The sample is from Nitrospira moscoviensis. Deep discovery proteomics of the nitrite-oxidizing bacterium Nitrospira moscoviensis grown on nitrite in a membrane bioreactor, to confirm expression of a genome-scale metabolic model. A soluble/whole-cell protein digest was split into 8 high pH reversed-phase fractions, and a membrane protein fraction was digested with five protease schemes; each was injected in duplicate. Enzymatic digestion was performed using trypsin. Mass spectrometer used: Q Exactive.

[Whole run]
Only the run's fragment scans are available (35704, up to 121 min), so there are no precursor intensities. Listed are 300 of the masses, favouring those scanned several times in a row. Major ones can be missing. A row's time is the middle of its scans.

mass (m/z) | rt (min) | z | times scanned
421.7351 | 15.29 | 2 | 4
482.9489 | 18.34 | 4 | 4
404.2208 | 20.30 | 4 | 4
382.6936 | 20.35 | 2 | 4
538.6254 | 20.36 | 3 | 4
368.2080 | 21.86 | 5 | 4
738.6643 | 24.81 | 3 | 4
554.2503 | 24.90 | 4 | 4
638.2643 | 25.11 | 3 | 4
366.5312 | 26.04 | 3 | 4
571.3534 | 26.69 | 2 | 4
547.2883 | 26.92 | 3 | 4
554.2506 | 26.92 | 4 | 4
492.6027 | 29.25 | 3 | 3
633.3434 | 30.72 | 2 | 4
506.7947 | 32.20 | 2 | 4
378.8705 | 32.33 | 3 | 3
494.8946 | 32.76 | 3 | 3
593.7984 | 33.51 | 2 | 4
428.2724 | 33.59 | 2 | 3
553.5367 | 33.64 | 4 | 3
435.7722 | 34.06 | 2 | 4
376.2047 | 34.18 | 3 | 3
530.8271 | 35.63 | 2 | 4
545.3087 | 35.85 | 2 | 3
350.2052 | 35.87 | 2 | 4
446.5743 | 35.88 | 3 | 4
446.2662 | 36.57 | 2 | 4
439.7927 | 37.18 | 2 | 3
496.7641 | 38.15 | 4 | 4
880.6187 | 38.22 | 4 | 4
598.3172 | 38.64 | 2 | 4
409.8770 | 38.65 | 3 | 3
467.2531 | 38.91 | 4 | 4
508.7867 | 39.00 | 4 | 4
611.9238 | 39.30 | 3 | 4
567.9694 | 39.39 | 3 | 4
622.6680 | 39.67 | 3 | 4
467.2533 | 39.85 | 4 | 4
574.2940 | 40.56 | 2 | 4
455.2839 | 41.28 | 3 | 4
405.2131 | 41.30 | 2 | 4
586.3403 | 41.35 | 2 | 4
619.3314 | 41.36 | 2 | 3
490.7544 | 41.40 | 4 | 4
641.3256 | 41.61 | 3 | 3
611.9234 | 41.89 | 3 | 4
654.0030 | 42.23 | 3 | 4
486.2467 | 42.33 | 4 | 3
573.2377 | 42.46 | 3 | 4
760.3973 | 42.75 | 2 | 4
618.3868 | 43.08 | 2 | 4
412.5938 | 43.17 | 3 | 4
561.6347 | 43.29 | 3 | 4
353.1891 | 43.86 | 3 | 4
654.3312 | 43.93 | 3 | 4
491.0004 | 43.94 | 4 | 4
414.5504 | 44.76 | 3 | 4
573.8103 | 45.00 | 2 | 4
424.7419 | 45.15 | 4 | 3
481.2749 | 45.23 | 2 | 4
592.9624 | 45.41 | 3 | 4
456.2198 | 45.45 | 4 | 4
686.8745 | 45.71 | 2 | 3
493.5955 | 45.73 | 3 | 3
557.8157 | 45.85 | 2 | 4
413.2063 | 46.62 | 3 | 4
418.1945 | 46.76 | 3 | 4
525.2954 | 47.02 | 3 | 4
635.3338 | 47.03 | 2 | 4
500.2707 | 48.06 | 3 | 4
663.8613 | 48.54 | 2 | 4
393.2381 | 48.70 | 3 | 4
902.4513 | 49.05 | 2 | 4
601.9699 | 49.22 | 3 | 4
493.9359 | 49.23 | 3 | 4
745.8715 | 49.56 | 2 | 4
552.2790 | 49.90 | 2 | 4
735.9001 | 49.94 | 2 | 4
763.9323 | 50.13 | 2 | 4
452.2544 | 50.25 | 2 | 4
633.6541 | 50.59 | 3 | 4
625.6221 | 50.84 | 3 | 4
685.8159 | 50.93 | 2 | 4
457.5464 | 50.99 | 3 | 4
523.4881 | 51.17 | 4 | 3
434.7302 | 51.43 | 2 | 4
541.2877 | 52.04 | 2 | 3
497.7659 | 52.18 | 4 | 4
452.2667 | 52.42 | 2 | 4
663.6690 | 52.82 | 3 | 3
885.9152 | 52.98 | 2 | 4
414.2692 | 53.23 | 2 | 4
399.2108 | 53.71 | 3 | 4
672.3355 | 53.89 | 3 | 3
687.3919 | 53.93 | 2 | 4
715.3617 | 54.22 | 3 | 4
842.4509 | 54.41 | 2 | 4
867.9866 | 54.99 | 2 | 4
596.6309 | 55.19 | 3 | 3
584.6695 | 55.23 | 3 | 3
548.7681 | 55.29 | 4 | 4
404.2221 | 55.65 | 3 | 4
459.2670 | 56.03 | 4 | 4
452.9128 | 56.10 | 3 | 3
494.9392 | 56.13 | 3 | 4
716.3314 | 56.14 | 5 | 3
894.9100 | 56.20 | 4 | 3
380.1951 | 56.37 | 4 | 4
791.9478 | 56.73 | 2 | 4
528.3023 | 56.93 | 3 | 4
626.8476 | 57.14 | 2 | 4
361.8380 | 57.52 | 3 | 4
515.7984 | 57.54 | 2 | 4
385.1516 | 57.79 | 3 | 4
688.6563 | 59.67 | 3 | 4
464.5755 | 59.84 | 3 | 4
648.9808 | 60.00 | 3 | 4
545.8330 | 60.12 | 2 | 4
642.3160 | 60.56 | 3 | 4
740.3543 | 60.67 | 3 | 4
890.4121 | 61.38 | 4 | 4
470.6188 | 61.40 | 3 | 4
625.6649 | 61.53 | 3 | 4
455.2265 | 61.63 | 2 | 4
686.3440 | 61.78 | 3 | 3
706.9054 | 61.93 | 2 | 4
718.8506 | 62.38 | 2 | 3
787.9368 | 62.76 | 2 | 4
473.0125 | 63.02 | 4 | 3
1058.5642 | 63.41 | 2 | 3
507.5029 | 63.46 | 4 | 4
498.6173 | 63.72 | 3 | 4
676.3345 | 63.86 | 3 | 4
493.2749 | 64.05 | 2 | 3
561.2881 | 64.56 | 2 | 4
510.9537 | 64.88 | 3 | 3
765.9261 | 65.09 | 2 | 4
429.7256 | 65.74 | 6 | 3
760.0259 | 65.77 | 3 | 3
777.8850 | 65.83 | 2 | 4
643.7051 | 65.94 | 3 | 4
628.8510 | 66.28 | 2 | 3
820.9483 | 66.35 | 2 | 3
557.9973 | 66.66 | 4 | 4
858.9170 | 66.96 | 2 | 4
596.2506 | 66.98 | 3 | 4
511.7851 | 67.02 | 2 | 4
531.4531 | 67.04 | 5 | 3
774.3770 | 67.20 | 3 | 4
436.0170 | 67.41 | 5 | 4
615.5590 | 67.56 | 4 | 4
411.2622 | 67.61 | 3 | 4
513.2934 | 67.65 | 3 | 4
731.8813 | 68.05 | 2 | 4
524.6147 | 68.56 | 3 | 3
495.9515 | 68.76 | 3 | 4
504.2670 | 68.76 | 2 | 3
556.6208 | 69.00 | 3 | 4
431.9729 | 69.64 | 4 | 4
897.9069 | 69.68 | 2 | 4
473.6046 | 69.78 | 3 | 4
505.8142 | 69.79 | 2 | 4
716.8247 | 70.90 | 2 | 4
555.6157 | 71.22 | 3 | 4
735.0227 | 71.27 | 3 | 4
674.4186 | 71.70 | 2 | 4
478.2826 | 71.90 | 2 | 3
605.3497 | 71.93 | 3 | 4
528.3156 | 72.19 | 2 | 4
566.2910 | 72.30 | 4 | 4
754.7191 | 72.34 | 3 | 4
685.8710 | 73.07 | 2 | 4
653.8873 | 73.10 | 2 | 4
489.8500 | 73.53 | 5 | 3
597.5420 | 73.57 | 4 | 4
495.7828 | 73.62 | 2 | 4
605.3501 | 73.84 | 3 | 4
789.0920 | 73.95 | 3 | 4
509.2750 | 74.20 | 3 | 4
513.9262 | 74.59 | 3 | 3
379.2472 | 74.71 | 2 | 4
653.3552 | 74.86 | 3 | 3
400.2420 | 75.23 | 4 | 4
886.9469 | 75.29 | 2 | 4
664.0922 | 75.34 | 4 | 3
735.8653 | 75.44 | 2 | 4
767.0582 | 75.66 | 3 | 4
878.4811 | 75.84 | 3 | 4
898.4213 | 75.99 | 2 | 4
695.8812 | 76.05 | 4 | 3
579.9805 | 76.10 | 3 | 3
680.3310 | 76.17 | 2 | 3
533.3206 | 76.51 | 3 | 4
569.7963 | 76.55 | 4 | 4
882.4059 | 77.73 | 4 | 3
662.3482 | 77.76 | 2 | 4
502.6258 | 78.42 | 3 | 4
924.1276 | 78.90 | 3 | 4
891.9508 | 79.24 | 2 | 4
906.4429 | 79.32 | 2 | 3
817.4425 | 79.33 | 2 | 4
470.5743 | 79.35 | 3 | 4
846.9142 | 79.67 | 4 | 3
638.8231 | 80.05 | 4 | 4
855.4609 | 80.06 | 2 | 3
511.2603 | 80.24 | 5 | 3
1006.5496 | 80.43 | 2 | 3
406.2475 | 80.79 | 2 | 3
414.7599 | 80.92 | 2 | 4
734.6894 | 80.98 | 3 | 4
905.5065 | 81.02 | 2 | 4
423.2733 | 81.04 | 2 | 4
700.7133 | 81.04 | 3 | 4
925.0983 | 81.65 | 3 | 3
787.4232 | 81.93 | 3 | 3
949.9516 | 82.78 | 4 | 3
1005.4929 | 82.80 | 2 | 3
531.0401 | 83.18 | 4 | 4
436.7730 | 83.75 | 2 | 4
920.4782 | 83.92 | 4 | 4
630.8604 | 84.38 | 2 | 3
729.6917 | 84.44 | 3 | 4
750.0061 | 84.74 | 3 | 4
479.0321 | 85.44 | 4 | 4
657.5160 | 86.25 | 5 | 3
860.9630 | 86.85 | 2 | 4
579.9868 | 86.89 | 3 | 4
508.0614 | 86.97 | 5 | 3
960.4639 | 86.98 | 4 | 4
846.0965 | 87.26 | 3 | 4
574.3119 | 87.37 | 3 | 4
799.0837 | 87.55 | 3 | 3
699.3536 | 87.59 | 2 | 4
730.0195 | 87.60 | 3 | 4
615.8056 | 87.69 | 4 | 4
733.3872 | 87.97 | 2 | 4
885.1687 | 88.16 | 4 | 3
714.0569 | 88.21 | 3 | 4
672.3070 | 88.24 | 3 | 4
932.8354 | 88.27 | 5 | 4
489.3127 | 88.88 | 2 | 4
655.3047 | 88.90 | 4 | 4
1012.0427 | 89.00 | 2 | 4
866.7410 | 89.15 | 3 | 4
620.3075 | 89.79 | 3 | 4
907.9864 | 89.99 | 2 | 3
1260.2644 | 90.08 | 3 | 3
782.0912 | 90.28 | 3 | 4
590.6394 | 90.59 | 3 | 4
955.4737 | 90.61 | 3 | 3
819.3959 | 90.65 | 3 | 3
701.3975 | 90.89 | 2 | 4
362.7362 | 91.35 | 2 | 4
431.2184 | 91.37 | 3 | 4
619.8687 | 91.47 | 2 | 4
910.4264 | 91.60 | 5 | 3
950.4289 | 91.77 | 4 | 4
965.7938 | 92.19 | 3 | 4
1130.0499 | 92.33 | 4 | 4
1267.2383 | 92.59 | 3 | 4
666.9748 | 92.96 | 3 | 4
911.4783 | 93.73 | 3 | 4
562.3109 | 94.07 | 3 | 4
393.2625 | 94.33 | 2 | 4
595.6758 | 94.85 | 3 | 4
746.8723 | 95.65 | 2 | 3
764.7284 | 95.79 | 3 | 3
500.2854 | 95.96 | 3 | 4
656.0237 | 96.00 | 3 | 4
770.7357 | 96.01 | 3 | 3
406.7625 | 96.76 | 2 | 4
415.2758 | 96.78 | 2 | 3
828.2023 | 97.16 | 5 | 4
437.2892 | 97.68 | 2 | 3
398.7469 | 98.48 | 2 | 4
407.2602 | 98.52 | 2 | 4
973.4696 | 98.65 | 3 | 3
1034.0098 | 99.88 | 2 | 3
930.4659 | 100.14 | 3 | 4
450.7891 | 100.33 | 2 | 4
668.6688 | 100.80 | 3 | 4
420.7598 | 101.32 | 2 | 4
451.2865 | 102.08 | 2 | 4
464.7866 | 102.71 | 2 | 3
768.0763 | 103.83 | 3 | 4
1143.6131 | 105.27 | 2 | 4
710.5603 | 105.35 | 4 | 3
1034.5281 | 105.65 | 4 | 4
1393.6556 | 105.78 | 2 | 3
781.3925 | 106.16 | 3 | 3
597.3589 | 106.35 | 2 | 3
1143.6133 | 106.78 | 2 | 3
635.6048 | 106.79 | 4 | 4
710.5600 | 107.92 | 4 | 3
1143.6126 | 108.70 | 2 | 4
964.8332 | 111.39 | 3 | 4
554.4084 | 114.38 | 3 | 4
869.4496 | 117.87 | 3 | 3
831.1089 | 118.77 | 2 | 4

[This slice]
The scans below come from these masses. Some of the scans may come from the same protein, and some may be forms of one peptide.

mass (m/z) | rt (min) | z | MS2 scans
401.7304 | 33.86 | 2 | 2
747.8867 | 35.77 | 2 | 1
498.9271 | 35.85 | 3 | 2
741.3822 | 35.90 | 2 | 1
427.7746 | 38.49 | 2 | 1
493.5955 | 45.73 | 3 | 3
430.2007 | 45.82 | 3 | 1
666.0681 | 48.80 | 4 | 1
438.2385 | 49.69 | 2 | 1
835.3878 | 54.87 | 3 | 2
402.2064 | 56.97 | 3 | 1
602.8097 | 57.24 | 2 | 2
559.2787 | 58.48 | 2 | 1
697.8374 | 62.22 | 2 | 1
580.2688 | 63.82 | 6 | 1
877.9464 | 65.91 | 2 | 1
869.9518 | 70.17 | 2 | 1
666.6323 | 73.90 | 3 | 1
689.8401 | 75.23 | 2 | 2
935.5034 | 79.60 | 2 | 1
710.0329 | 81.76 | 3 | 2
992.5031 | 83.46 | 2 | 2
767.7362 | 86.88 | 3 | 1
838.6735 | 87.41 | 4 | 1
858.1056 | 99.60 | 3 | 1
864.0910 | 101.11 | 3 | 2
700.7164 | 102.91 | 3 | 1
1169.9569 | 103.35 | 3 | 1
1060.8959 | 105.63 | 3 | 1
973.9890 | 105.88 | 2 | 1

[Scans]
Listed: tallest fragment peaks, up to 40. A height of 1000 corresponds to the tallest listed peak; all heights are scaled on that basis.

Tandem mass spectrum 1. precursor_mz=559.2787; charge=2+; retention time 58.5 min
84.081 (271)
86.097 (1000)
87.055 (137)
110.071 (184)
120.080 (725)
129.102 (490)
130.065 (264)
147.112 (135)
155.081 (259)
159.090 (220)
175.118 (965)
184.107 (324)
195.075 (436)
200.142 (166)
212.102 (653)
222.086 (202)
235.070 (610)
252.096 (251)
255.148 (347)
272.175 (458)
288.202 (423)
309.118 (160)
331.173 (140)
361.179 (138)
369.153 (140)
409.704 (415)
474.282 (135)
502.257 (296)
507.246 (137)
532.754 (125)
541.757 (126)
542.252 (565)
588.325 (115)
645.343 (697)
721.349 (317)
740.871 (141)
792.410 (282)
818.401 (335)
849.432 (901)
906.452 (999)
Labelled peaks: y1+ +R (175.118); y2+ +I (288.202); y3+ +W (474.282); y4+ +N (588.325); y5+ +G (645.343); y6+ +F (792.410); y7+ +G (849.432); y8+ +G (906.452); y9++ +P (502.257); b2+ +NP (212.102); b2-NH3+ (195.075); b3-NH3+ (252.096); b4-NH3+ (309.118); a1+ (87.055); a2+ (184.107); internal PG (155.081); imm. L/I (86.097); imm. F (120.080); imm. W (159.090)
Top candidate: NPGGFGNWIR, probability 99%

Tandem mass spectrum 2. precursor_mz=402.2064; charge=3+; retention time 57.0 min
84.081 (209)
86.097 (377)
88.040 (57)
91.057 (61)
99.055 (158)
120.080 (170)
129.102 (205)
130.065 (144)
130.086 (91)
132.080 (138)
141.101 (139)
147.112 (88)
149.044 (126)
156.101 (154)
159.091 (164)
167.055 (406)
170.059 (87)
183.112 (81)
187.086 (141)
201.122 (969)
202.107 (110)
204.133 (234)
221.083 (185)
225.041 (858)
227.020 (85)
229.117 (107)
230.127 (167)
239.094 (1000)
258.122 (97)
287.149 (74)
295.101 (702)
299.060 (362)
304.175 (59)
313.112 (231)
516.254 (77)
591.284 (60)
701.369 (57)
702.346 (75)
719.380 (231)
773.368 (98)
Labelled peaks: y1+ +K (147.112); y2+ +G (204.133); y6+ (719.380); b2+ +DI (229.117); y1-H2O+ (129.102); y1-NH3+ (130.086); y6-H2O+ (701.369); y6-NH3+ (702.346); a1+ (88.040); a2+ (201.122); internal FRPD (516.254); imm. K-NH3 (84.081); imm. L/I (86.097); imm. F (120.080); imm. W (159.091)
Top candidate: DIAWFRPDGK, probability 90%

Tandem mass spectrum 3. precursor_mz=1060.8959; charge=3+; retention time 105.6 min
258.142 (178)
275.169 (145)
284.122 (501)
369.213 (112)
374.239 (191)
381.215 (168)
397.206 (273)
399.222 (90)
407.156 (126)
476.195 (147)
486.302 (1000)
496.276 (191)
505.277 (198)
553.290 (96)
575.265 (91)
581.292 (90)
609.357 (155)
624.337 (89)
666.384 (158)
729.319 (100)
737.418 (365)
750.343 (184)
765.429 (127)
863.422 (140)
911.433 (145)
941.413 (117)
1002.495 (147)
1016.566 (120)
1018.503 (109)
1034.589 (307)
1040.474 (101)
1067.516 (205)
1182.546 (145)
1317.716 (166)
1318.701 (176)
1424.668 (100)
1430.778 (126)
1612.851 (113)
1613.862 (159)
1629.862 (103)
Labelled peaks: y2+ +QK (275.169); y3+ +V (374.239); y4+ +M (505.277); y7+ +NEY (911.433); y9+ +GV (1067.516); y10+ +D (1182.546); y12+ +EL (1424.668); b6+ (553.290); b7+ +L (666.384); b8+ +A (737.418); b11+ +PTV (1034.589); b14+ +PGE (1317.716); b15+ +I (1430.778); y2-NH3+ (258.142); b11-H2O+ (1016.566); internal PGE (284.122); internal APTV (369.213); internal PGEI (397.206); internal GEVL (399.222); internal NEY (407.156); internal PGEVL (496.276); internal PTVPGE (581.292); internal PGEVLL (609.357)
Top candidate: GPGEVLLAPTVPGEIVIIELDGVNEYMVQK picked at isotope +1, probability 90%

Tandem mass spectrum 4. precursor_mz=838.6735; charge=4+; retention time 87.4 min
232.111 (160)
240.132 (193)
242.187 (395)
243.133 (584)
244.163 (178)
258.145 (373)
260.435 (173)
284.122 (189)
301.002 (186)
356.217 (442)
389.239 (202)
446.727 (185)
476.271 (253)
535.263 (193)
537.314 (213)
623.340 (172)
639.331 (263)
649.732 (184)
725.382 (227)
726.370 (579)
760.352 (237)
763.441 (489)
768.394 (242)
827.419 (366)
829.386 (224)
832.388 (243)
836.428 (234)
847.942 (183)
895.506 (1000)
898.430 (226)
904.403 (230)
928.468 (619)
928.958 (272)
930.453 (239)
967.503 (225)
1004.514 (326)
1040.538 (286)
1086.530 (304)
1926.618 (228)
Labelled peaks: y3+ +IEK (389.239); y4+ +S (476.271); y5+ +Y (639.331); y6+ +S (726.370); y7+ +T (827.419); y8+ +T (928.468); y10+ +SA (1086.530); b2+ +IE (243.133); b3+ +L (356.217); b8+ (967.503); b15++ (898.430); b17++ +LV (1004.514); y2-H2O+ (258.145); y10-NH3++ (535.263); internal LK (242.187); internal PEQEYI (760.352)
Top candidate: IELKPEQEYIVDNSHLVAWSATTSYSIEK picked at isotope +1, probability 90%

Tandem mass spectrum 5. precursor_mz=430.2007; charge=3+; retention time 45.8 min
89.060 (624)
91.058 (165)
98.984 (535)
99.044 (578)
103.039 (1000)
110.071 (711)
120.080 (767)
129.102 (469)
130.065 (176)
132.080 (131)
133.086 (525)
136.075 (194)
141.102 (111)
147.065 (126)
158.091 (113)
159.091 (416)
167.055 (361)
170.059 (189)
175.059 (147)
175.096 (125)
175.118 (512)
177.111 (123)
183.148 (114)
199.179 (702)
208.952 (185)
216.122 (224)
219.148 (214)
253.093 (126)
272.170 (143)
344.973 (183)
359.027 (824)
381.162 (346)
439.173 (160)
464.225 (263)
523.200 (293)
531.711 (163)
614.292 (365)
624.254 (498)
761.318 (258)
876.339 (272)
Labelled peaks: y1+ +R (175.118); y4+ +GMT (464.225); y5+ +C[+57.0215] (624.254); y6+ +H (761.318); y6++ (381.162); y7+ +D (876.339); y8++ +W (531.711); y1-NH3+ (158.091); y8-NH3++ (523.200); a2+ (199.179); imm. H (110.071); imm. W (159.091)
Top candidate: LLWDHC[+57.0215]GMTR, probability 99%

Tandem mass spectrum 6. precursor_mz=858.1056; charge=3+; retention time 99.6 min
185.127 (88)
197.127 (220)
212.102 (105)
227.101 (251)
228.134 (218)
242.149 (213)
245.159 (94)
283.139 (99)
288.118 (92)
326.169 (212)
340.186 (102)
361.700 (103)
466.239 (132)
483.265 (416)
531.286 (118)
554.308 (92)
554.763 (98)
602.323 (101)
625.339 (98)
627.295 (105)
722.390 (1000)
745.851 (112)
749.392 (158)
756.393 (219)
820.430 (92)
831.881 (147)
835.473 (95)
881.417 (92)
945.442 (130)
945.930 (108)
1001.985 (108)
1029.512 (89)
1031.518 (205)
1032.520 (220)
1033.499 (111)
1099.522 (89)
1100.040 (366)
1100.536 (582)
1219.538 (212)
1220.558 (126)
Labelled peaks: y11+ (1219.538); y20-H2O++ (1099.522); y20-NH3++ (1100.040); y20-NH3++ iso1 (1100.536)
Top candidate: RLSPAC[+57.0215]TIEVLIPDFEGDEAALR, probability 60%; alternatively IPNQPHRSVPVGNDSSDNVEVRR, probability 15%

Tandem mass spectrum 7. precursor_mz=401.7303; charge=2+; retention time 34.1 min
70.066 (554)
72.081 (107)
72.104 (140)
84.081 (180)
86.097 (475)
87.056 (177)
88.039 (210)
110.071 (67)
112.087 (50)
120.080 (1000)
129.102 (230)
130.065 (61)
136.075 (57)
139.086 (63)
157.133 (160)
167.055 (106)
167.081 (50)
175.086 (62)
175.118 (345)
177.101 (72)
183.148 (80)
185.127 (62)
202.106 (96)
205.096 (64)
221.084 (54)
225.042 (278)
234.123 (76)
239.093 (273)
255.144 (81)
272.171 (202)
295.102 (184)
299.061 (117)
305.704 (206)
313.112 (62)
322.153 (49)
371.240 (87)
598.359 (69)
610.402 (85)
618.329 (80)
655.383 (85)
Labelled peaks: y1+ +R (175.118); y2+ +P (272.171); y3+ +V (371.240); y5+ +NL (598.359); y6+ +G (655.383); b2+ +FG (205.096); y2-NH3+ (255.144); a2+ (177.101); imm. P (70.066); imm. V (72.081); imm. L/I (86.097); imm. N (87.056); imm. R-NH3 (112.087); imm. F (120.080)
Top candidate: FGNLVPR, probability 99%

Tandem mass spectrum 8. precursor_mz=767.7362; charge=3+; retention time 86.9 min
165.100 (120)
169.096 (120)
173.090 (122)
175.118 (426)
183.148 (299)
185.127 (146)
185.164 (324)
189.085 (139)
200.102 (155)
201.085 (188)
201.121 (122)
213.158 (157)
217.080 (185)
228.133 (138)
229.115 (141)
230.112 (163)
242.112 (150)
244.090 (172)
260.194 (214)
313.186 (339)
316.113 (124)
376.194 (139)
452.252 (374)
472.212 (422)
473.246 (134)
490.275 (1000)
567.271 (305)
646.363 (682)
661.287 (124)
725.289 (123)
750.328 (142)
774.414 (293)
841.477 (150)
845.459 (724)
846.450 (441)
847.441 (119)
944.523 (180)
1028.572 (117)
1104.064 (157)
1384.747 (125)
Labelled peaks: y1+ +R (175.118); y4+ +PFA (490.275); y6+ +GV (646.363); y7+ +Q (774.414); y8+ +A (845.459); y9+ +V (944.523); b2+ +LA (185.127); b3+ +Q (313.186); b8+ (841.477); y3-NH3+ (376.194); y4-NH3+ (473.246); internal ST (189.085); internal AQ (200.102); internal ID-CO (201.121); internal QV (228.133); internal ID (229.115); internal TQ (230.112); internal DQ (244.090)
Top candidate: LAQVSTQIIDQC[+57.0215]VAQGVPFAR, probability 90%

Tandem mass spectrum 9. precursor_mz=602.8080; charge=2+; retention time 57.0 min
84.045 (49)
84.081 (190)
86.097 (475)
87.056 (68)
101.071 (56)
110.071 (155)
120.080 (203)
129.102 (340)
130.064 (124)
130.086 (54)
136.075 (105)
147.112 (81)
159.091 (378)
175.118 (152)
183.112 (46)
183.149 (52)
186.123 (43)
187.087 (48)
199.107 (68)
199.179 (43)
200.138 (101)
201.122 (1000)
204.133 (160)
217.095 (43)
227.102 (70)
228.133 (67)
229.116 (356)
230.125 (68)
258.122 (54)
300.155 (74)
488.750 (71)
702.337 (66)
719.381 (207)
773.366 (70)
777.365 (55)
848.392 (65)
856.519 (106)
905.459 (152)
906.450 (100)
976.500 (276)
The same neutral mass as scan 2, in a different charge state and at about the same time. The peaks in common include that scan's b2+, y1+, y2+ and y6+.
Labelled peaks: y1+ +K (147.112); y2+ +G (204.133); y6+ (719.381); y7+ +W (905.459); y8+ +A (976.500); y8++ (488.750); b2+ +DI (229.116); b3+ +A (300.155); y1-H2O+ (129.102); y1-NH3+ (130.086); y2-H2O+ (186.123); a2+ (201.122); internal AW (258.122); imm. K-NH3 (84.081); imm. L/I (86.097); imm. F (120.080); imm. W (159.091)
Top candidate: DIAWFRPDGK, probability 99%

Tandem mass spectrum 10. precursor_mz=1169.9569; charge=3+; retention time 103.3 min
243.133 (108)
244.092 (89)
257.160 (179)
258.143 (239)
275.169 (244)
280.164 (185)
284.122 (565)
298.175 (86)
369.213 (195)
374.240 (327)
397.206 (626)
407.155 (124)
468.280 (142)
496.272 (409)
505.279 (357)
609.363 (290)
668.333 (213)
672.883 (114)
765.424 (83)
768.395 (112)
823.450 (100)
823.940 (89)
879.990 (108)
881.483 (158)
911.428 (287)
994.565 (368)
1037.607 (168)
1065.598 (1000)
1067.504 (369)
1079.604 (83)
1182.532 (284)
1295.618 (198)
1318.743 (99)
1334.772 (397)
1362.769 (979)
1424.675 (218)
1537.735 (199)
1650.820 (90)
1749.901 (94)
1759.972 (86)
Labelled peaks: y2+ +QK (275.169); y3+ +V (374.240); y4+ +M (505.279); y5+ +Y (668.333); y7+ +NE (911.428); y9+ +GV (1067.504); y10+ +D (1182.532); y11+ +L (1295.618); y12+ +E (1424.675); y13+ +I (1537.735); y14+ +I (1650.820); y15+ +V (1749.901); b8+ (768.395); b9+ +L (881.483); b10+ +L (994.565); b11+ +A (1065.598); b14+ +PTV (1362.769); b17++ +PGE (823.450); b18++ +I (879.990); y2-H2O+ (257.160); y2-NH3+ (258.143); b14-H2O++ (672.883); a11+ (1037.607); a14+ (1334.772); internal EI (243.133); internal NE (244.092); internal PTV-H2O (280.164); internal PGE (284.122); internal PTV (298.175); internal APTV (369.213); internal PGEI (397.206); internal NEY (407.155); internal PGEVL (496.272)
Top candidate: ATRGPGEVLLAPTVPGEIVIIELDGVNEYMVQK, probability 99%

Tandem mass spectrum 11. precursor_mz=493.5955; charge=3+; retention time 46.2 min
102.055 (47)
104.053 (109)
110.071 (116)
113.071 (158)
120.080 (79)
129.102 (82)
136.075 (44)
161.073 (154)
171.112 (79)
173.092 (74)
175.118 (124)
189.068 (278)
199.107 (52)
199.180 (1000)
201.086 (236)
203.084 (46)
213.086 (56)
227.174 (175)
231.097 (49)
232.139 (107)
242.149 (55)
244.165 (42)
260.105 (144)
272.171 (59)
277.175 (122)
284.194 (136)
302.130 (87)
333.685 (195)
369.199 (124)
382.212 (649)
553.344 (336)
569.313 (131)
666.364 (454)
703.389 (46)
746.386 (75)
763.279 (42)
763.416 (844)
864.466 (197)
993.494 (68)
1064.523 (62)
Labelled peaks: y1+ +R (175.118); y2+ +G (232.139); y3+ +H (369.199); y5+ +SL (569.313); y6+ +P (666.364); y6++ (333.685); y7+ +P (763.416); y7++ (382.212); y8+ +T (864.466); y9+ +E (993.494); b2+ +LI (227.174); b3+ +G (284.194); y7-NH3+ (746.386); a2+ (199.180); internal GM-CO (161.073); internal IG (171.112); internal AE-CO (173.092); internal GM (189.068); internal TP (199.107); internal AE (201.086); internal MA (203.084); internal ET-H2O (213.086); internal ET (231.097); internal GMA (260.105); internal AET (302.130); imm. E (102.055); imm. M (104.053); imm. H (110.071)
Top candidate: LIGMAETPPSLHGR, probability 99%

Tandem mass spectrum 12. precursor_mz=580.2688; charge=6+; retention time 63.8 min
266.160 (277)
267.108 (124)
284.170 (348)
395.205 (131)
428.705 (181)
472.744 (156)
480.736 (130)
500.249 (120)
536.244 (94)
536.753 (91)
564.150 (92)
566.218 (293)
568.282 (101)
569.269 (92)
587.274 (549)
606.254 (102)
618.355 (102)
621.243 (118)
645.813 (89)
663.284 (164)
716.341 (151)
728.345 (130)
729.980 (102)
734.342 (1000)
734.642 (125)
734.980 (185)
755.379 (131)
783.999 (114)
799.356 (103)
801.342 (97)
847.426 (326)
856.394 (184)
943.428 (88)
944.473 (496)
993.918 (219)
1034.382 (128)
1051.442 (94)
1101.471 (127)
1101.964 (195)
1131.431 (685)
Labelled peaks: y2+ +HK (284.170); y4+ +SE (500.249); y5+ +S (587.274); y6+ +F (734.342); y7+ +L (847.426); y8+ +P (944.473); y8++ (472.744); y22+++ (856.394); y2-H2O+ (266.160); y3-H2O+ (395.205); y5-H2O+ (569.269); y6-H2O+ (716.341); internal HE (267.108); internal PGIYH (568.282); internal PLHENH (728.345)
Top candidate: AFTNPLHENHQPGIYHC[+57.0215]AGC[+57.0215]DLPLFSSEHK, probability 60%

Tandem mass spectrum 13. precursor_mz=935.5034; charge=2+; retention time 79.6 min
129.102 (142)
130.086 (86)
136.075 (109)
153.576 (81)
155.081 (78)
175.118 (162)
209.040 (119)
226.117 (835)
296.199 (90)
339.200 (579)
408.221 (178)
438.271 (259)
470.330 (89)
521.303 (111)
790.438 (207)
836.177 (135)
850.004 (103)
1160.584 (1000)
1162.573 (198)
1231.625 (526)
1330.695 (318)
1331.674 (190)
Labelled peaks: y1+ +R (175.118); y8+ (790.438); y12+ (1160.584); y13+ +A (1231.625); y14+ +V (1330.695); b4-H2O+ (408.221); b5-H2O+ (521.303); internal PG (155.081); internal PQ (226.117); internal LPQ (339.200); internal PQLV (438.271)
Top candidate: SLPQLVAPGTDILSGSASR picked at isotope +1, probability 90%

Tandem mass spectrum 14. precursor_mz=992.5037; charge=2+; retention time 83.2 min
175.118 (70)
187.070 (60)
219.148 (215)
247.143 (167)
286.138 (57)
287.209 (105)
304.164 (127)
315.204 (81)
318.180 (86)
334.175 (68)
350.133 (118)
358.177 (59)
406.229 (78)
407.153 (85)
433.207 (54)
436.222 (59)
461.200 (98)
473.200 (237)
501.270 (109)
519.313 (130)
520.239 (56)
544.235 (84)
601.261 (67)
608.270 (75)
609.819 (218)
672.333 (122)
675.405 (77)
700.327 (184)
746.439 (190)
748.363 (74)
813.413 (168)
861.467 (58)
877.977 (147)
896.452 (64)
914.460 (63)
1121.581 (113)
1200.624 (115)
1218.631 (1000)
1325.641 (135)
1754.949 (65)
Labelled peaks: y4+ (406.229); y5+ +L (519.313); y7+ +GV (675.405); y8+ +A (746.439); y9+ +D (861.467); y11+ +PY (1121.581); y12+ +P (1218.631); y12++ (609.819); b2+ +FV (247.143); b3+ +G (304.164); b4+ +E (433.207); y12-H2O+ (1200.624); b7-H2O+ (748.363); a2+ (219.148); internal GE (187.070); internal VGE (286.138); internal YGL (334.175); internal GEY (350.133); internal PPY (358.177); internal GEYG (407.153); internal PPYD (473.200); internal PPYDA (544.235); internal PPYDAG (601.261)
Top candidate: FVGEYGLPPYDAGVLTASK, probability 99%

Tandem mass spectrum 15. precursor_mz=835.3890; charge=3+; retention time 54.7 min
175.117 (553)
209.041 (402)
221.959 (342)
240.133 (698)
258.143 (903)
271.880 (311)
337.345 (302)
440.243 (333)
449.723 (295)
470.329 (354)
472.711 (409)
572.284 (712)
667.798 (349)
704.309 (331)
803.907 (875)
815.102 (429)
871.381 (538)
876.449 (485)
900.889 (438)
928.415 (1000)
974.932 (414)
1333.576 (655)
Labelled peaks: y1+ +R (175.117); y4+ +SFY (572.284); y7+ +PSD (871.381); y8+ +G (928.415); y12+ (1333.576); y16++ (900.889); b3+ +GVT (258.143); b3-H2O+ (240.133); b5-H2O+ (440.243)
Top candidate: GVTVTVFHDTNPGNHGPSDSFYR, probability 90%

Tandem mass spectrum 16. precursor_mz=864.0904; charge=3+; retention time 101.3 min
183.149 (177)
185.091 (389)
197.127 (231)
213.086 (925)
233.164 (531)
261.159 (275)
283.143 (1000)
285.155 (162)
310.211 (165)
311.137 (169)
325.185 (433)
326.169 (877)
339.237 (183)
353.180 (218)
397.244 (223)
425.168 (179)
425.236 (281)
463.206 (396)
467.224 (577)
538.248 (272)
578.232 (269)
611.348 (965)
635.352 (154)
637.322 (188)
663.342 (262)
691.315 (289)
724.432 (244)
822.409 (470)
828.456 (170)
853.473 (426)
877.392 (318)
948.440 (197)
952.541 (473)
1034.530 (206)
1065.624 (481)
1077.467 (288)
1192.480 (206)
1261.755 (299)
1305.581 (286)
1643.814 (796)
Labelled peaks: y3+ +QC[+57.0215]R (463.206); y4+ +D (578.232); y5+ +I (691.315); y6+ +W (877.392); y7+ +A (948.440); y8+ +E (1077.467); y10+ +LD (1305.581); y13+ +PLK (1643.814); y13++ (822.409); y17++ (1034.530); b2+ +YF (311.137); a2+ (283.143); internal LVP (310.211); internal PDL (326.169); internal PLK (339.237); internal PDPD (425.168); internal PDLV (425.236); internal PDPDL (538.248)
Top candidate: YFPDPDLVPLKLDEAWIDQC[+57.0215]R, probability 99%

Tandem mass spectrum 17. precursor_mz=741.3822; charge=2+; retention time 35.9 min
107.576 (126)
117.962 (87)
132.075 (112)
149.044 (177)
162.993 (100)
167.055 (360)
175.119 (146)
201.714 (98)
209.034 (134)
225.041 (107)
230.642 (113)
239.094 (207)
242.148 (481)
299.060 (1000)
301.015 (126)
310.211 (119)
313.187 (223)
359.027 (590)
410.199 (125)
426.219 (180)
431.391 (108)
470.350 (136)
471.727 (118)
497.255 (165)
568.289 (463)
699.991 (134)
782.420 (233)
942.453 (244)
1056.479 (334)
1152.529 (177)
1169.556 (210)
Labelled peaks: y1+ +R (175.119); y3+ +HN (426.219); y4+ +A (497.255); y5+ +A (568.289); y7+ +TI (782.420); y8+ +C[+57.0215] (942.453); y8++ (471.727); y9+ +N (1056.479); y10+ +L (1169.556); b3+ +AGL (242.148); b4+ +A (313.187); y10-NH3+ (1152.529)
Top candidate: AGLALNC[+57.0215]TIAAHNR, probability 99%

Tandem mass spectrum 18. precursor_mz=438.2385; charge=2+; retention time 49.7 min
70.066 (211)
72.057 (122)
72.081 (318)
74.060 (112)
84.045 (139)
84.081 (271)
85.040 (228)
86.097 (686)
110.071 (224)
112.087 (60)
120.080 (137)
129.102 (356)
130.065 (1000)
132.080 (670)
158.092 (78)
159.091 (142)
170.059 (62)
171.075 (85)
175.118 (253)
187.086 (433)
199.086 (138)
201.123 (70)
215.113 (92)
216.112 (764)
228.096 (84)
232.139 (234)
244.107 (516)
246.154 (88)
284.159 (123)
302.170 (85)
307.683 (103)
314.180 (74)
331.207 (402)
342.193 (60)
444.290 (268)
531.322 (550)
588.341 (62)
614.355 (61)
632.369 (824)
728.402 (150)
Labelled peaks: y1+ +R (175.118); y2+ +G (232.139); y3+ +V (331.207); y4+ +L (444.290); y5+ +S (531.322); y6+ +T (632.369); b2+ +GW (244.107); y1-NH3+ (158.092); y2-NH3+ (215.113); y3-NH3+ (314.180); y6-H2O+ (614.355); y6-H2O++ (307.683); a2+ (216.112); internal SL (201.123); internal TSL-H2O (284.159); internal TSL (302.170); imm. V (72.081); imm. T (74.060); imm. L/I (86.097); imm. R-NH3 (112.087); imm. W (159.091)
Top candidate: GWTSLVGR, probability 99%

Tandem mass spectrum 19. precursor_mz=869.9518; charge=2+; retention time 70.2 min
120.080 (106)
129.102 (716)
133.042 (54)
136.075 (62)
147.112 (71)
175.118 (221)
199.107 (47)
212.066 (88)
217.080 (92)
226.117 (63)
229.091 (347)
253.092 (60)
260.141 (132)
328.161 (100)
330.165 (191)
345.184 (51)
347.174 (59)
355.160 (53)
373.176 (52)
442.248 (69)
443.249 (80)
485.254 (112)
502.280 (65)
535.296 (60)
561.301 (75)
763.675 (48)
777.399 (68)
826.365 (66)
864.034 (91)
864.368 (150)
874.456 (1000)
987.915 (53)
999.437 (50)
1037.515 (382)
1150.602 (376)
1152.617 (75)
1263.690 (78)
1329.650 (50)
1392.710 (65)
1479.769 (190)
Labelled peaks: y1+ +R (175.118); y4+ +PMV (502.280); y7+ +GAF (777.399); y8+ +P (874.456); y9+ +Y (1037.515); y10+ +L (1150.602); y11+ +I (1263.690); y12+ +E (1392.710); y13+ +S (1479.769); b2+ +MK (260.141); b3+ +S (347.174); y4-NH3+ (485.254); internal SE (217.080); internal PGA (226.117); internal SEI (330.165); internal SEIL (443.249); imm. F (120.080); imm. Y (136.075)
Top candidate: MKSEILYPGAFPMVR, probability 99%

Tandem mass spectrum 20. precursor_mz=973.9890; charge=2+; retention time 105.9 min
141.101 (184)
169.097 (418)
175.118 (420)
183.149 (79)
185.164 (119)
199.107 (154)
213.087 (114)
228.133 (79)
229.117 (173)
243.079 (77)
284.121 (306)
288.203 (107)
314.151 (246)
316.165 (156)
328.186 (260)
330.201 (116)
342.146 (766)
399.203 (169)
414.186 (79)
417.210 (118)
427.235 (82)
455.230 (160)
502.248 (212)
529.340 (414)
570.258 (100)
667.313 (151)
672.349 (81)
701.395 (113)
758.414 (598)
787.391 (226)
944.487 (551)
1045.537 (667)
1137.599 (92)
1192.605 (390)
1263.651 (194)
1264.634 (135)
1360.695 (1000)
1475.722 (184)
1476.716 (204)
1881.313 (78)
Labelled peaks: y1+ +R (175.118); y2+ +L (288.203); y4+ +QL (529.340); y6+ +GD (701.395); y7+ +G (758.414); y8+ +W (944.487); y9+ +T (1045.537); y10+ +F (1192.605); y11+ +A (1263.651); y12+ +P (1360.695); y13+ +D (1475.722); internal PA-CO (141.101); internal PA (169.097); internal DP (213.087); internal ID (229.117); internal DPA (284.121); internal PAF (316.165); internal VID (328.186); internal PAFT (417.210); y13+ iso1 (1476.716)
Top candidate: C[+57.0215]VVIDPAFTWGGDQLLR, probability 99%

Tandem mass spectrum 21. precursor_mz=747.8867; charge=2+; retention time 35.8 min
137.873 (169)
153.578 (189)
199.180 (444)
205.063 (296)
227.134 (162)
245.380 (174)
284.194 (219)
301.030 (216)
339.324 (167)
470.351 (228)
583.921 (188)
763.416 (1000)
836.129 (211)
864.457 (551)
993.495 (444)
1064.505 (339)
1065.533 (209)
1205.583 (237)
Relative to scan 11, this peptide measures about 15.99 Da heavier. Shared peaks include that scan's b3+, y7+, y8+ and y9+.
Labelled peaks: y7+ (763.416); y8+ +T (864.457); y9+ +E (993.495); b3+ +LIG (284.194); a2+ (199.180); internal GM[+15.9949] (205.063)
Top candidate: LIGM[+15.9949]AETPPSLHGR, probability 90%

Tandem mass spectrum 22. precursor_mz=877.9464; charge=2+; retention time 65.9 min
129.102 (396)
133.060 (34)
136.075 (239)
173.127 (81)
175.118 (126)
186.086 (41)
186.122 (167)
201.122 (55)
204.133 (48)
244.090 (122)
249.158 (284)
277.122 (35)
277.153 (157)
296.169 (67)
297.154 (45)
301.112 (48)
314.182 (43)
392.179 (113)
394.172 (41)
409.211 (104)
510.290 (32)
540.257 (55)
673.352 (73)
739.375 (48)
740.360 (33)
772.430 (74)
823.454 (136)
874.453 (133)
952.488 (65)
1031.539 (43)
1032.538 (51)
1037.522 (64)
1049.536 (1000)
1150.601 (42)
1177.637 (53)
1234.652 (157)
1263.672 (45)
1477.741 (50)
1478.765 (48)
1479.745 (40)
Against scan 19, this peptide measures about 15.99 Da heavier. Recurring here: that scan's y1+, y8+, y9+, y10+, y11+ and y13+.
Labelled peaks: y1+ +R (175.118); y8+ (874.453); y9+ +Y (1037.522); y10+ +L (1150.601); y11+ +I (1263.672); y13+ +SE (1479.745); imm. Y (136.075)
Top candidate: M[+15.9949]KSEILYPGAFPMVR, probability 90%
Probably mixed in: YLDQGKPEGLIMFSR (2+), giving b2+ (277.153); b3+ (392.179); y4+ (540.257); y8+ (952.488); y9+ (1049.536); y10+ (1177.637); y11+ (1234.652); y13+ (1477.741)

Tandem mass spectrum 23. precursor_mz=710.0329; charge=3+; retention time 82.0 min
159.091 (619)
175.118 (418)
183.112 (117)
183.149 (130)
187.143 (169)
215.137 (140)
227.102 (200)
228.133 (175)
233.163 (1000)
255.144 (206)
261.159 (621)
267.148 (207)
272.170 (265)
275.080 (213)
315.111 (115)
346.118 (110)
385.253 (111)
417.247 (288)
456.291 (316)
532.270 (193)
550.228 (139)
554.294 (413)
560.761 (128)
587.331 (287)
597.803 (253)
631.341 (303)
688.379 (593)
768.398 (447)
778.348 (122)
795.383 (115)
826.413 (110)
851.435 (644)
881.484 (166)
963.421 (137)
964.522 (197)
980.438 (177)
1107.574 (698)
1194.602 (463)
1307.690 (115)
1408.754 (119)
Labelled peaks: -
Top candidate: no peptide assigned

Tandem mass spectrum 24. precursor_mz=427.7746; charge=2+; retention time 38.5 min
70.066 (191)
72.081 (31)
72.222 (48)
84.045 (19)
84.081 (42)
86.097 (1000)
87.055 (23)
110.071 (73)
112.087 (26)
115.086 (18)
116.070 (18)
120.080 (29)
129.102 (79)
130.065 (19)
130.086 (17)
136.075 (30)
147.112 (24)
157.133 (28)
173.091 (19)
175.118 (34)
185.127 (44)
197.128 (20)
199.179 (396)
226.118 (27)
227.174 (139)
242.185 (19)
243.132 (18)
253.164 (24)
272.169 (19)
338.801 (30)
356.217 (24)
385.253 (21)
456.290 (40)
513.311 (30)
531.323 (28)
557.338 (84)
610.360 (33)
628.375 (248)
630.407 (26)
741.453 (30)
Labelled peaks: y1+ +P (116.070); y2+ +R (272.169); y3+ +I (385.253); y4+ +A (456.290); y5+ +T (557.338); y6+ +A (628.375); y7+ +L (741.453); b2+ +LL (227.174); y6-H2O+ (610.360); a2+ (199.179); internal LA-CO (157.133); internal AT (173.091); internal LA (185.127); imm. P (70.066); imm. L/I (86.097); imm. R-NH3 (112.087)
Top candidate: LLATAIRP, probability 99%

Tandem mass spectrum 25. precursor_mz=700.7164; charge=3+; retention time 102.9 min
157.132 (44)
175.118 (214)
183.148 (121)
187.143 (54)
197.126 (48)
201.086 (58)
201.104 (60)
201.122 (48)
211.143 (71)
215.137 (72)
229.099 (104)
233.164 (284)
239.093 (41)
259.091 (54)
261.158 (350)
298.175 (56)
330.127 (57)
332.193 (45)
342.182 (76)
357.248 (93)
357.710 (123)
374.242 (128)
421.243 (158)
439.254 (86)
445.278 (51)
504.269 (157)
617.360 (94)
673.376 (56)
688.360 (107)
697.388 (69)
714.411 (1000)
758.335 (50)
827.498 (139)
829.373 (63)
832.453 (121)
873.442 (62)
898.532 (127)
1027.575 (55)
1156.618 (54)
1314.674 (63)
Labelled peaks: y1+ +R (175.118); y5+ (617.360); y6+ +P (714.411); y6++ (357.710); y7+ +L (827.498); y8+ +A (898.532); y9+ +E (1027.575); y10+ +E (1156.618); y12+ +SA (1314.674); b2+ +IF (261.158); b3+ +L (374.242); b4+ +A (445.278); b6+ +PM (673.376); y6-NH3+ (697.388); a2+ (233.164); internal LP-CO (183.148); internal AE (201.086); internal PM-CO (201.104); internal LS (201.122); internal LP (211.143); internal PM (229.099); internal EE (259.091); internal PLS (298.175); internal AEE (330.127); internal FLA (332.193); internal PML (342.182)
Top candidate: IFLAPMLSAEEALPLSLER, probability 99%

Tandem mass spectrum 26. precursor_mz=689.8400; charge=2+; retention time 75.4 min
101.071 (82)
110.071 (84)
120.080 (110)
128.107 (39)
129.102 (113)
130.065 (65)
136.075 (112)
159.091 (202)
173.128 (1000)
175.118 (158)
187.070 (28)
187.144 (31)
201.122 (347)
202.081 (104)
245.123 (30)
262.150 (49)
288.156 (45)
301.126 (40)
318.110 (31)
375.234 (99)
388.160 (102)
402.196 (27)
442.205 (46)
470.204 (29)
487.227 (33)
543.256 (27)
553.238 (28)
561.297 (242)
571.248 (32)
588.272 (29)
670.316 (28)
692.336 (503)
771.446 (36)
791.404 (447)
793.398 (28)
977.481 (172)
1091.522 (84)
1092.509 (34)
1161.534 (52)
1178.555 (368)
Labelled peaks: y1+ +R (175.118); y2+ +S (262.150); y3+ +L (375.234); y5+ +GE (561.297); y6+ +M (692.336); y7+ +V (791.404); y8+ +W (977.481); y9+ +N (1091.522); y10+ +S (1178.555); b2+ +TV (201.122); b3+ +S (288.156); b4+ +N (402.196); b5+ +W (588.272); y2-NH3+ (245.123); y10-NH3+ (1161.534); b5-NH3+ (571.248); b6-NH3+ (670.316); a2+ (173.128); internal GE (187.070); internal SN (202.081); internal NW (301.126); internal MGE (318.110); internal SNW (388.160); internal VSNW (487.227); imm. W (159.091)
Top candidate: TVSNWVMGELSR, probability 99%

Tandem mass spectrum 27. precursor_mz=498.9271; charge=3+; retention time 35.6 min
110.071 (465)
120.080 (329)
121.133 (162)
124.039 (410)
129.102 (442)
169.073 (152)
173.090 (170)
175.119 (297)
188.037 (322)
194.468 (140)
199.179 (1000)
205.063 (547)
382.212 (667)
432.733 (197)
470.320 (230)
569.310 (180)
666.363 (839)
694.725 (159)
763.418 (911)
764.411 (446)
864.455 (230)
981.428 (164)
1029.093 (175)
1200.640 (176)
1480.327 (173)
Against scan 11, this peptide measures about 15.99 Da heavier. Recurring here: scan 11's y1+, y5+, y6+, y7+, y7++ and y8+.
Labelled peaks: y1+ +R (175.119); y5+ (569.310); y6+ +P (666.363); y7+ +P (763.418); y7++ (382.212); y8+ +T (864.455); y8++ (432.733); a2+ (199.179); internal GM[+15.9949] (205.063); imm. H (110.071)
Top candidate: LIGM[+15.9949]AETPPSLHGR, probability 90%

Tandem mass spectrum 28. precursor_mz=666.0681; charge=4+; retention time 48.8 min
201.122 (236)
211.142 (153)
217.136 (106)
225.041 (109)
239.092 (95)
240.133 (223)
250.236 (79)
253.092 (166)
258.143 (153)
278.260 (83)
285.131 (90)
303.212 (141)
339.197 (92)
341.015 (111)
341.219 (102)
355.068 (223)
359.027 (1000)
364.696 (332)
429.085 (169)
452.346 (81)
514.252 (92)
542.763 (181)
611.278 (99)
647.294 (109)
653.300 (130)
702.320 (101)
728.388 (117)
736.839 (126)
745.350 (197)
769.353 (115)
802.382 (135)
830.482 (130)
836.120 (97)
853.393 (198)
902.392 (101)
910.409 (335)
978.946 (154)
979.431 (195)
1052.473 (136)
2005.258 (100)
Labelled peaks: y5+ (728.388); y5++ (364.696); y8++ +PSD (514.252); y9++ +G (542.763); y13++ (745.350); y16++ +DTN (910.409); y17++ +H (978.946); y18++ +F (1052.473); b3+ +GVT (258.143); y13-NH3++ (736.839); b3-H2O+ (240.133)
Top candidate: GVTVTVFHDTNPGNHGPSDSFYRR picked at isotope +1, probability 90%

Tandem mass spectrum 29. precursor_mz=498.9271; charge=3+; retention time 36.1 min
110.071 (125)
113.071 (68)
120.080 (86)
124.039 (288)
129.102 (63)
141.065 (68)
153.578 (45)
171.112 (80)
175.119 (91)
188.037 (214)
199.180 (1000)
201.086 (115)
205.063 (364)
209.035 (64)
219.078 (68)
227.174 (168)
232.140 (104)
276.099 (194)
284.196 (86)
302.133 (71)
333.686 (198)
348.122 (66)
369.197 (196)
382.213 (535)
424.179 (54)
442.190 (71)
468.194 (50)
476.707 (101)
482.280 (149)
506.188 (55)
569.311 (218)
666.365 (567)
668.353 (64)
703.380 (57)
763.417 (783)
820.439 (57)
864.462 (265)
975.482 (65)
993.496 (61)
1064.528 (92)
Same precursor as scan 27 and at about the same time. Shared peaks include scan 27's y1+, y5+, y6+, y7+, y7++ and y8+.
Labelled peaks: y1+ +R (175.119); y2+ +G (232.140); y3+ +H (369.197); y4+ +L (482.280); y5+ +S (569.311); y6+ +P (666.365); y6++ (333.686); y7+ +P (763.417); y7++ (382.213); y8+ +T (864.462); y9+ +E (993.496); y10+ +A (1064.528); b2+ +LI (227.174); b3+ +G (284.196); y9-H2O+ (975.482); b7-CH4SO+ (668.353); a2+ (199.180); internal IG (171.112); internal AE (201.086); internal GM[+15.9949] (205.063); internal M[+15.9949]A (219.078); internal GM[+15.9949]A (276.099); internal AET (302.133); internal M[+15.9949]AE (348.122); imm. H (110.071)
Top candidate: LIGM[+15.9949]AETPPSLHGR, probability 99%

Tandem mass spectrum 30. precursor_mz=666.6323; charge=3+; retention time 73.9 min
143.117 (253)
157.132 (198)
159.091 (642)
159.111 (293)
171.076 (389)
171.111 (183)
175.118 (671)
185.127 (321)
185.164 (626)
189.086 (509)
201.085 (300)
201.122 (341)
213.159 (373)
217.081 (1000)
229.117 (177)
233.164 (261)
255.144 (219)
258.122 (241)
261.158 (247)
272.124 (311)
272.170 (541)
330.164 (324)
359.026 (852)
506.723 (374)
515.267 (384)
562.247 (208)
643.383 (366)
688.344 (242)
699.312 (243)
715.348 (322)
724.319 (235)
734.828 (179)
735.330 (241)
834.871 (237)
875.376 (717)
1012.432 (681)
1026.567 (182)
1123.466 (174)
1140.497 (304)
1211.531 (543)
Labelled peaks: y1+ +R (175.118); y2+ +P (272.170); y4+ +GW (515.267); y6+ +AE (715.348); y7+ +C[+57.0215] (875.376); y8+ +H (1012.432); y8++ (506.723); y9+ +Q (1140.497); y10+ +A (1211.531); y11++ +W (699.312); y12++ +A (734.828); y14++ +AE (834.871); b2+ +TD (217.081); b3+ +I (330.164); y2-NH3+ (255.144); y9-NH3+ (1123.466); a2+ (189.086); internal IA-CO (157.132); internal IA (185.127); internal AE (201.085); internal DI-CO (201.122); internal DI (229.117); internal AW (258.122); internal AEA (272.124); imm. W (159.091); y12++ iso1 (735.330)
Top candidate: TDIAEAWAQHC[+57.0215]AEGWPR, probability 99%

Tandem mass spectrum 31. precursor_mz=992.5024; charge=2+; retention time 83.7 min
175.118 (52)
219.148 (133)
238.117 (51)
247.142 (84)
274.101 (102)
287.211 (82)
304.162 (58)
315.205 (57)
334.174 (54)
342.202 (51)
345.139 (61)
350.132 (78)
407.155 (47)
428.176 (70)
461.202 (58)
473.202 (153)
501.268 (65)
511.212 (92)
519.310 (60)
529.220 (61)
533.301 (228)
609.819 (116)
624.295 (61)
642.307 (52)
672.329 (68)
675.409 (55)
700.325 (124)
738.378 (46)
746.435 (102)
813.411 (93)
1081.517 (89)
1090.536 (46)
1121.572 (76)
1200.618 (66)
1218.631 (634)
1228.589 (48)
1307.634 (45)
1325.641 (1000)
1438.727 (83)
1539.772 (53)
The same precursor as scan 14. Recurring here: that scan's b2+, b3+, y5+, y7+, y8+, y11+, y12+ and y12++.
Labelled peaks: y5+ (519.310); y7+ +GV (675.409); y8+ +A (746.435); y11+ +PYD (1121.572); y12+ +P (1218.631); y12++ (609.819); b2+ +FV (247.142); b3+ +G (304.162); y12-H2O+ (1200.618); a2+ (219.148); internal YGL (334.174); internal GEY (350.132); internal GEYG (407.155); internal PPYD (473.202)
Top candidate: FVGEYGLPPYDAGVLTASK, probability 90%
Probably mixed in: TGDATTLPFGAASFDAVTSR (2+), giving y1+ (175.118); b3+ (274.101); b4+ (345.139); y5+ (533.301); y11+ (1081.517); y12+ (1228.589); y13+ (1325.641); y14+ (1438.727); y15+ (1539.772)

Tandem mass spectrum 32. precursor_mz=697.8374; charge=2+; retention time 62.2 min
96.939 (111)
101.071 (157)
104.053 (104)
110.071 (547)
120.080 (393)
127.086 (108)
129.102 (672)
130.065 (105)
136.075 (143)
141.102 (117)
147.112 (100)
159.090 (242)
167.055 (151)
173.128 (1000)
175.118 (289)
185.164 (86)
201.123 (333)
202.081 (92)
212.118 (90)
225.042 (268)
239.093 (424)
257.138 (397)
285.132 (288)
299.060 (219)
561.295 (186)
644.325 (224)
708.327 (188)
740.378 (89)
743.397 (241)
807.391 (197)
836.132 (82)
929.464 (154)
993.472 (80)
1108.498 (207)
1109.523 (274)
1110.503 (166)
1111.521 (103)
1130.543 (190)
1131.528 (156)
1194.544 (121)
Against scan 26, the neutral mass is about 15.99 Da heavier. Recurring here: scan 26's b2+, y1+ and y5+. Shifted by that mass: that scan's y6+ to 708.327, y7+ to 807.391, y8+ to 993.472, y10+ to 1194.544.
Labelled peaks: y1+ +R (175.118); y5+ (561.295); y6+ +M[+15.9949] (708.327); y7+ +V (807.391); y8+ +W (993.472); y10+ +SN (1194.544); b2+ +TV (201.123); y7-CH4SO+ (743.397); y10-CH4SO+ (1130.543); a2+ (173.128); imm. M (104.053); imm. W (159.090)
Top candidate: TVSNWVM[+15.9949]GELSR, probability 99%

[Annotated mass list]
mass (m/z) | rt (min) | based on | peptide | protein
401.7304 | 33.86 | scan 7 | FGNLVPR | sdhA
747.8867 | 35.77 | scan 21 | LIGM[+15.9949]AETPPSLHGR | CHASE3 domain-containing protein (A0A0K2GJ01)
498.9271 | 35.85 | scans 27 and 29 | LIGM[+15.9949]AETPPSLHGR | CHASE3 domain-containing protein (A0A0K2GJ01)
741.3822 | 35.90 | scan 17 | AGLALNC[+57.0215]TIAAHNR | gatB
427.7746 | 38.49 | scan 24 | LLATAIRP | Uncharacterized protein (A0A0K2G750)
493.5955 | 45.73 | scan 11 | LIGMAETPPSLHGR | CHASE3 domain-containing protein (A0A0K2GJ01)
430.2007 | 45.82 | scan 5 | LLWDHC[+57.0215]GMTR | sdhA
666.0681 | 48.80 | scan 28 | GVTVTVFHDTNPGNHGPSDSFYRR picked at isotope +1 | Uncharacterized protein (A0A0K2GC11)
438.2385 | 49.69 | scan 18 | GWTSLVGR | Uncharacterized protein (A0A0K2GC11)
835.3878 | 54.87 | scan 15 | GVTVTVFHDTNPGNHGPSDSFYR | Uncharacterized protein (A0A0K2GC11)
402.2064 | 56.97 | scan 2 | DIAWFRPDGK | glgX
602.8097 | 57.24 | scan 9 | DIAWFRPDGK | glgX
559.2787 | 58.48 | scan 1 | NPGGFGNWIR | TIGR00266 family protein (A0A0K2GJ25)
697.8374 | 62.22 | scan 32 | TVSNWVM[+15.9949]GELSR | gatB
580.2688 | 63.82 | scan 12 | AFTNPLHENHQPGIYHC[+57.0215]AGC[+57.0215]DLPLFSSEHK (uncertain) | msrB, if the peptide is right
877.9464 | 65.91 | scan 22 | M[+15.9949]KSEILYPGAFPMVR | TIGR00266 family protein (A0A0K2GJ25)
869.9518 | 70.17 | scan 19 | MKSEILYPGAFPMVR | TIGR00266 family protein (A0A0K2GJ25)
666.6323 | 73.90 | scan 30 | TDIAEAWAQHC[+57.0215]AEGWPR | Uncharacterized protein (A0A0K2G750)
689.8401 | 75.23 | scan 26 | TVSNWVMGELSR | gatB
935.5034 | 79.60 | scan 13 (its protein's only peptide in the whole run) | SLPQLVAPGTDILSGSASR picked at isotope +1 | histidine kinase (A0A0K2GHZ9) (rests on one peptide)
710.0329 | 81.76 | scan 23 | unknown | -
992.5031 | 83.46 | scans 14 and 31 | FVGEYGLPPYDAGVLTASK | gatB
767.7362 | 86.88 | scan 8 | LAQVSTQIIDQC[+57.0215]VAQGVPFAR | sdhA
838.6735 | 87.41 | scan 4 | IELKPEQEYIVDNSHLVAWSATTSYSIEK picked at isotope +1 | TIGR00266 family protein (A0A0K2GJ25)
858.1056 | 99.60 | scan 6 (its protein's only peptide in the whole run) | RLSPAC[+57.0215]TIEVLIPDFEGDEAALR (uncertain) | lipA, if the peptide is right (rests on one peptide)
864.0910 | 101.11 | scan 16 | YFPDPDLVPLKLDEAWIDQC[+57.0215]R | gatB
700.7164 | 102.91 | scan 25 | IFLAPMLSAEEALPLSLER | CHASE3 domain-containing protein (A0A0K2GJ01)
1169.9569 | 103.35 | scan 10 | ATRGPGEVLLAPTVPGEIVIIELDGVNEYMVQK | TIGR00266 family protein (A0A0K2GJ25)
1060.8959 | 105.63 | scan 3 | GPGEVLLAPTVPGEIVIIELDGVNEYMVQK picked at isotope +1 | TIGR00266 family protein (A0A0K2GJ25)
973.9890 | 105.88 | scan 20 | C[+57.0215]VVIDPAFTWGGDQLLR | glgX

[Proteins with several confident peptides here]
- Scans 1, 3, 4, 10, 19 and 22: 5 peptides of TIGR00266 family protein (NITMOv2_4561, A0A0K2GJ25). These scans cover residues 1-15, 69-101, 152-180 and 211-220 of its 227 residues.
- Scans 2, 9 and 20: 2 peptides of Glycogen operon protein GlgX-like protein (glgX, A0A0K2GH55). These scans cover residues 143-159 and 603-612 of its 715 residues.
- Scans 5, 7 and 8: 3 peptides of succinate dehydrogenase (sdhA, A0A0K2GJI6). These scans cover residues 116-136, 324-330 and 508-517 of its 636 residues.
- Scans 11, 21, 25, 27 and 29: 2 peptides of CHASE3 domain-containing protein (NITMOv2_4532, A0A0K2GJ01). These scans cover residues 77-109 of its 213 residues.
- Scans 14, 16, 17, 26, 31 and 32: 4 peptides of Aspartyl/glutamyl-tRNA(Asn/Gln) amidotransferase subunit B (gatB, A0A0K2GFU3). These scans cover residues 62-75, 271-291, 305-323 and 341-352 of its 476 residues.
- Scans 15, 18 and 28: 3 peptides of Uncharacterized protein (NITMOv2_2068, A0A0K2GC11). These scans cover residues 84-107 and 170-177 of its 297 residues.
- Scans 24 and 30: 2 peptides of Uncharacterized protein (NITMOv2_0370, A0A0K2G750). These scans cover residues 4-20 and 90-97 of its 97 residues.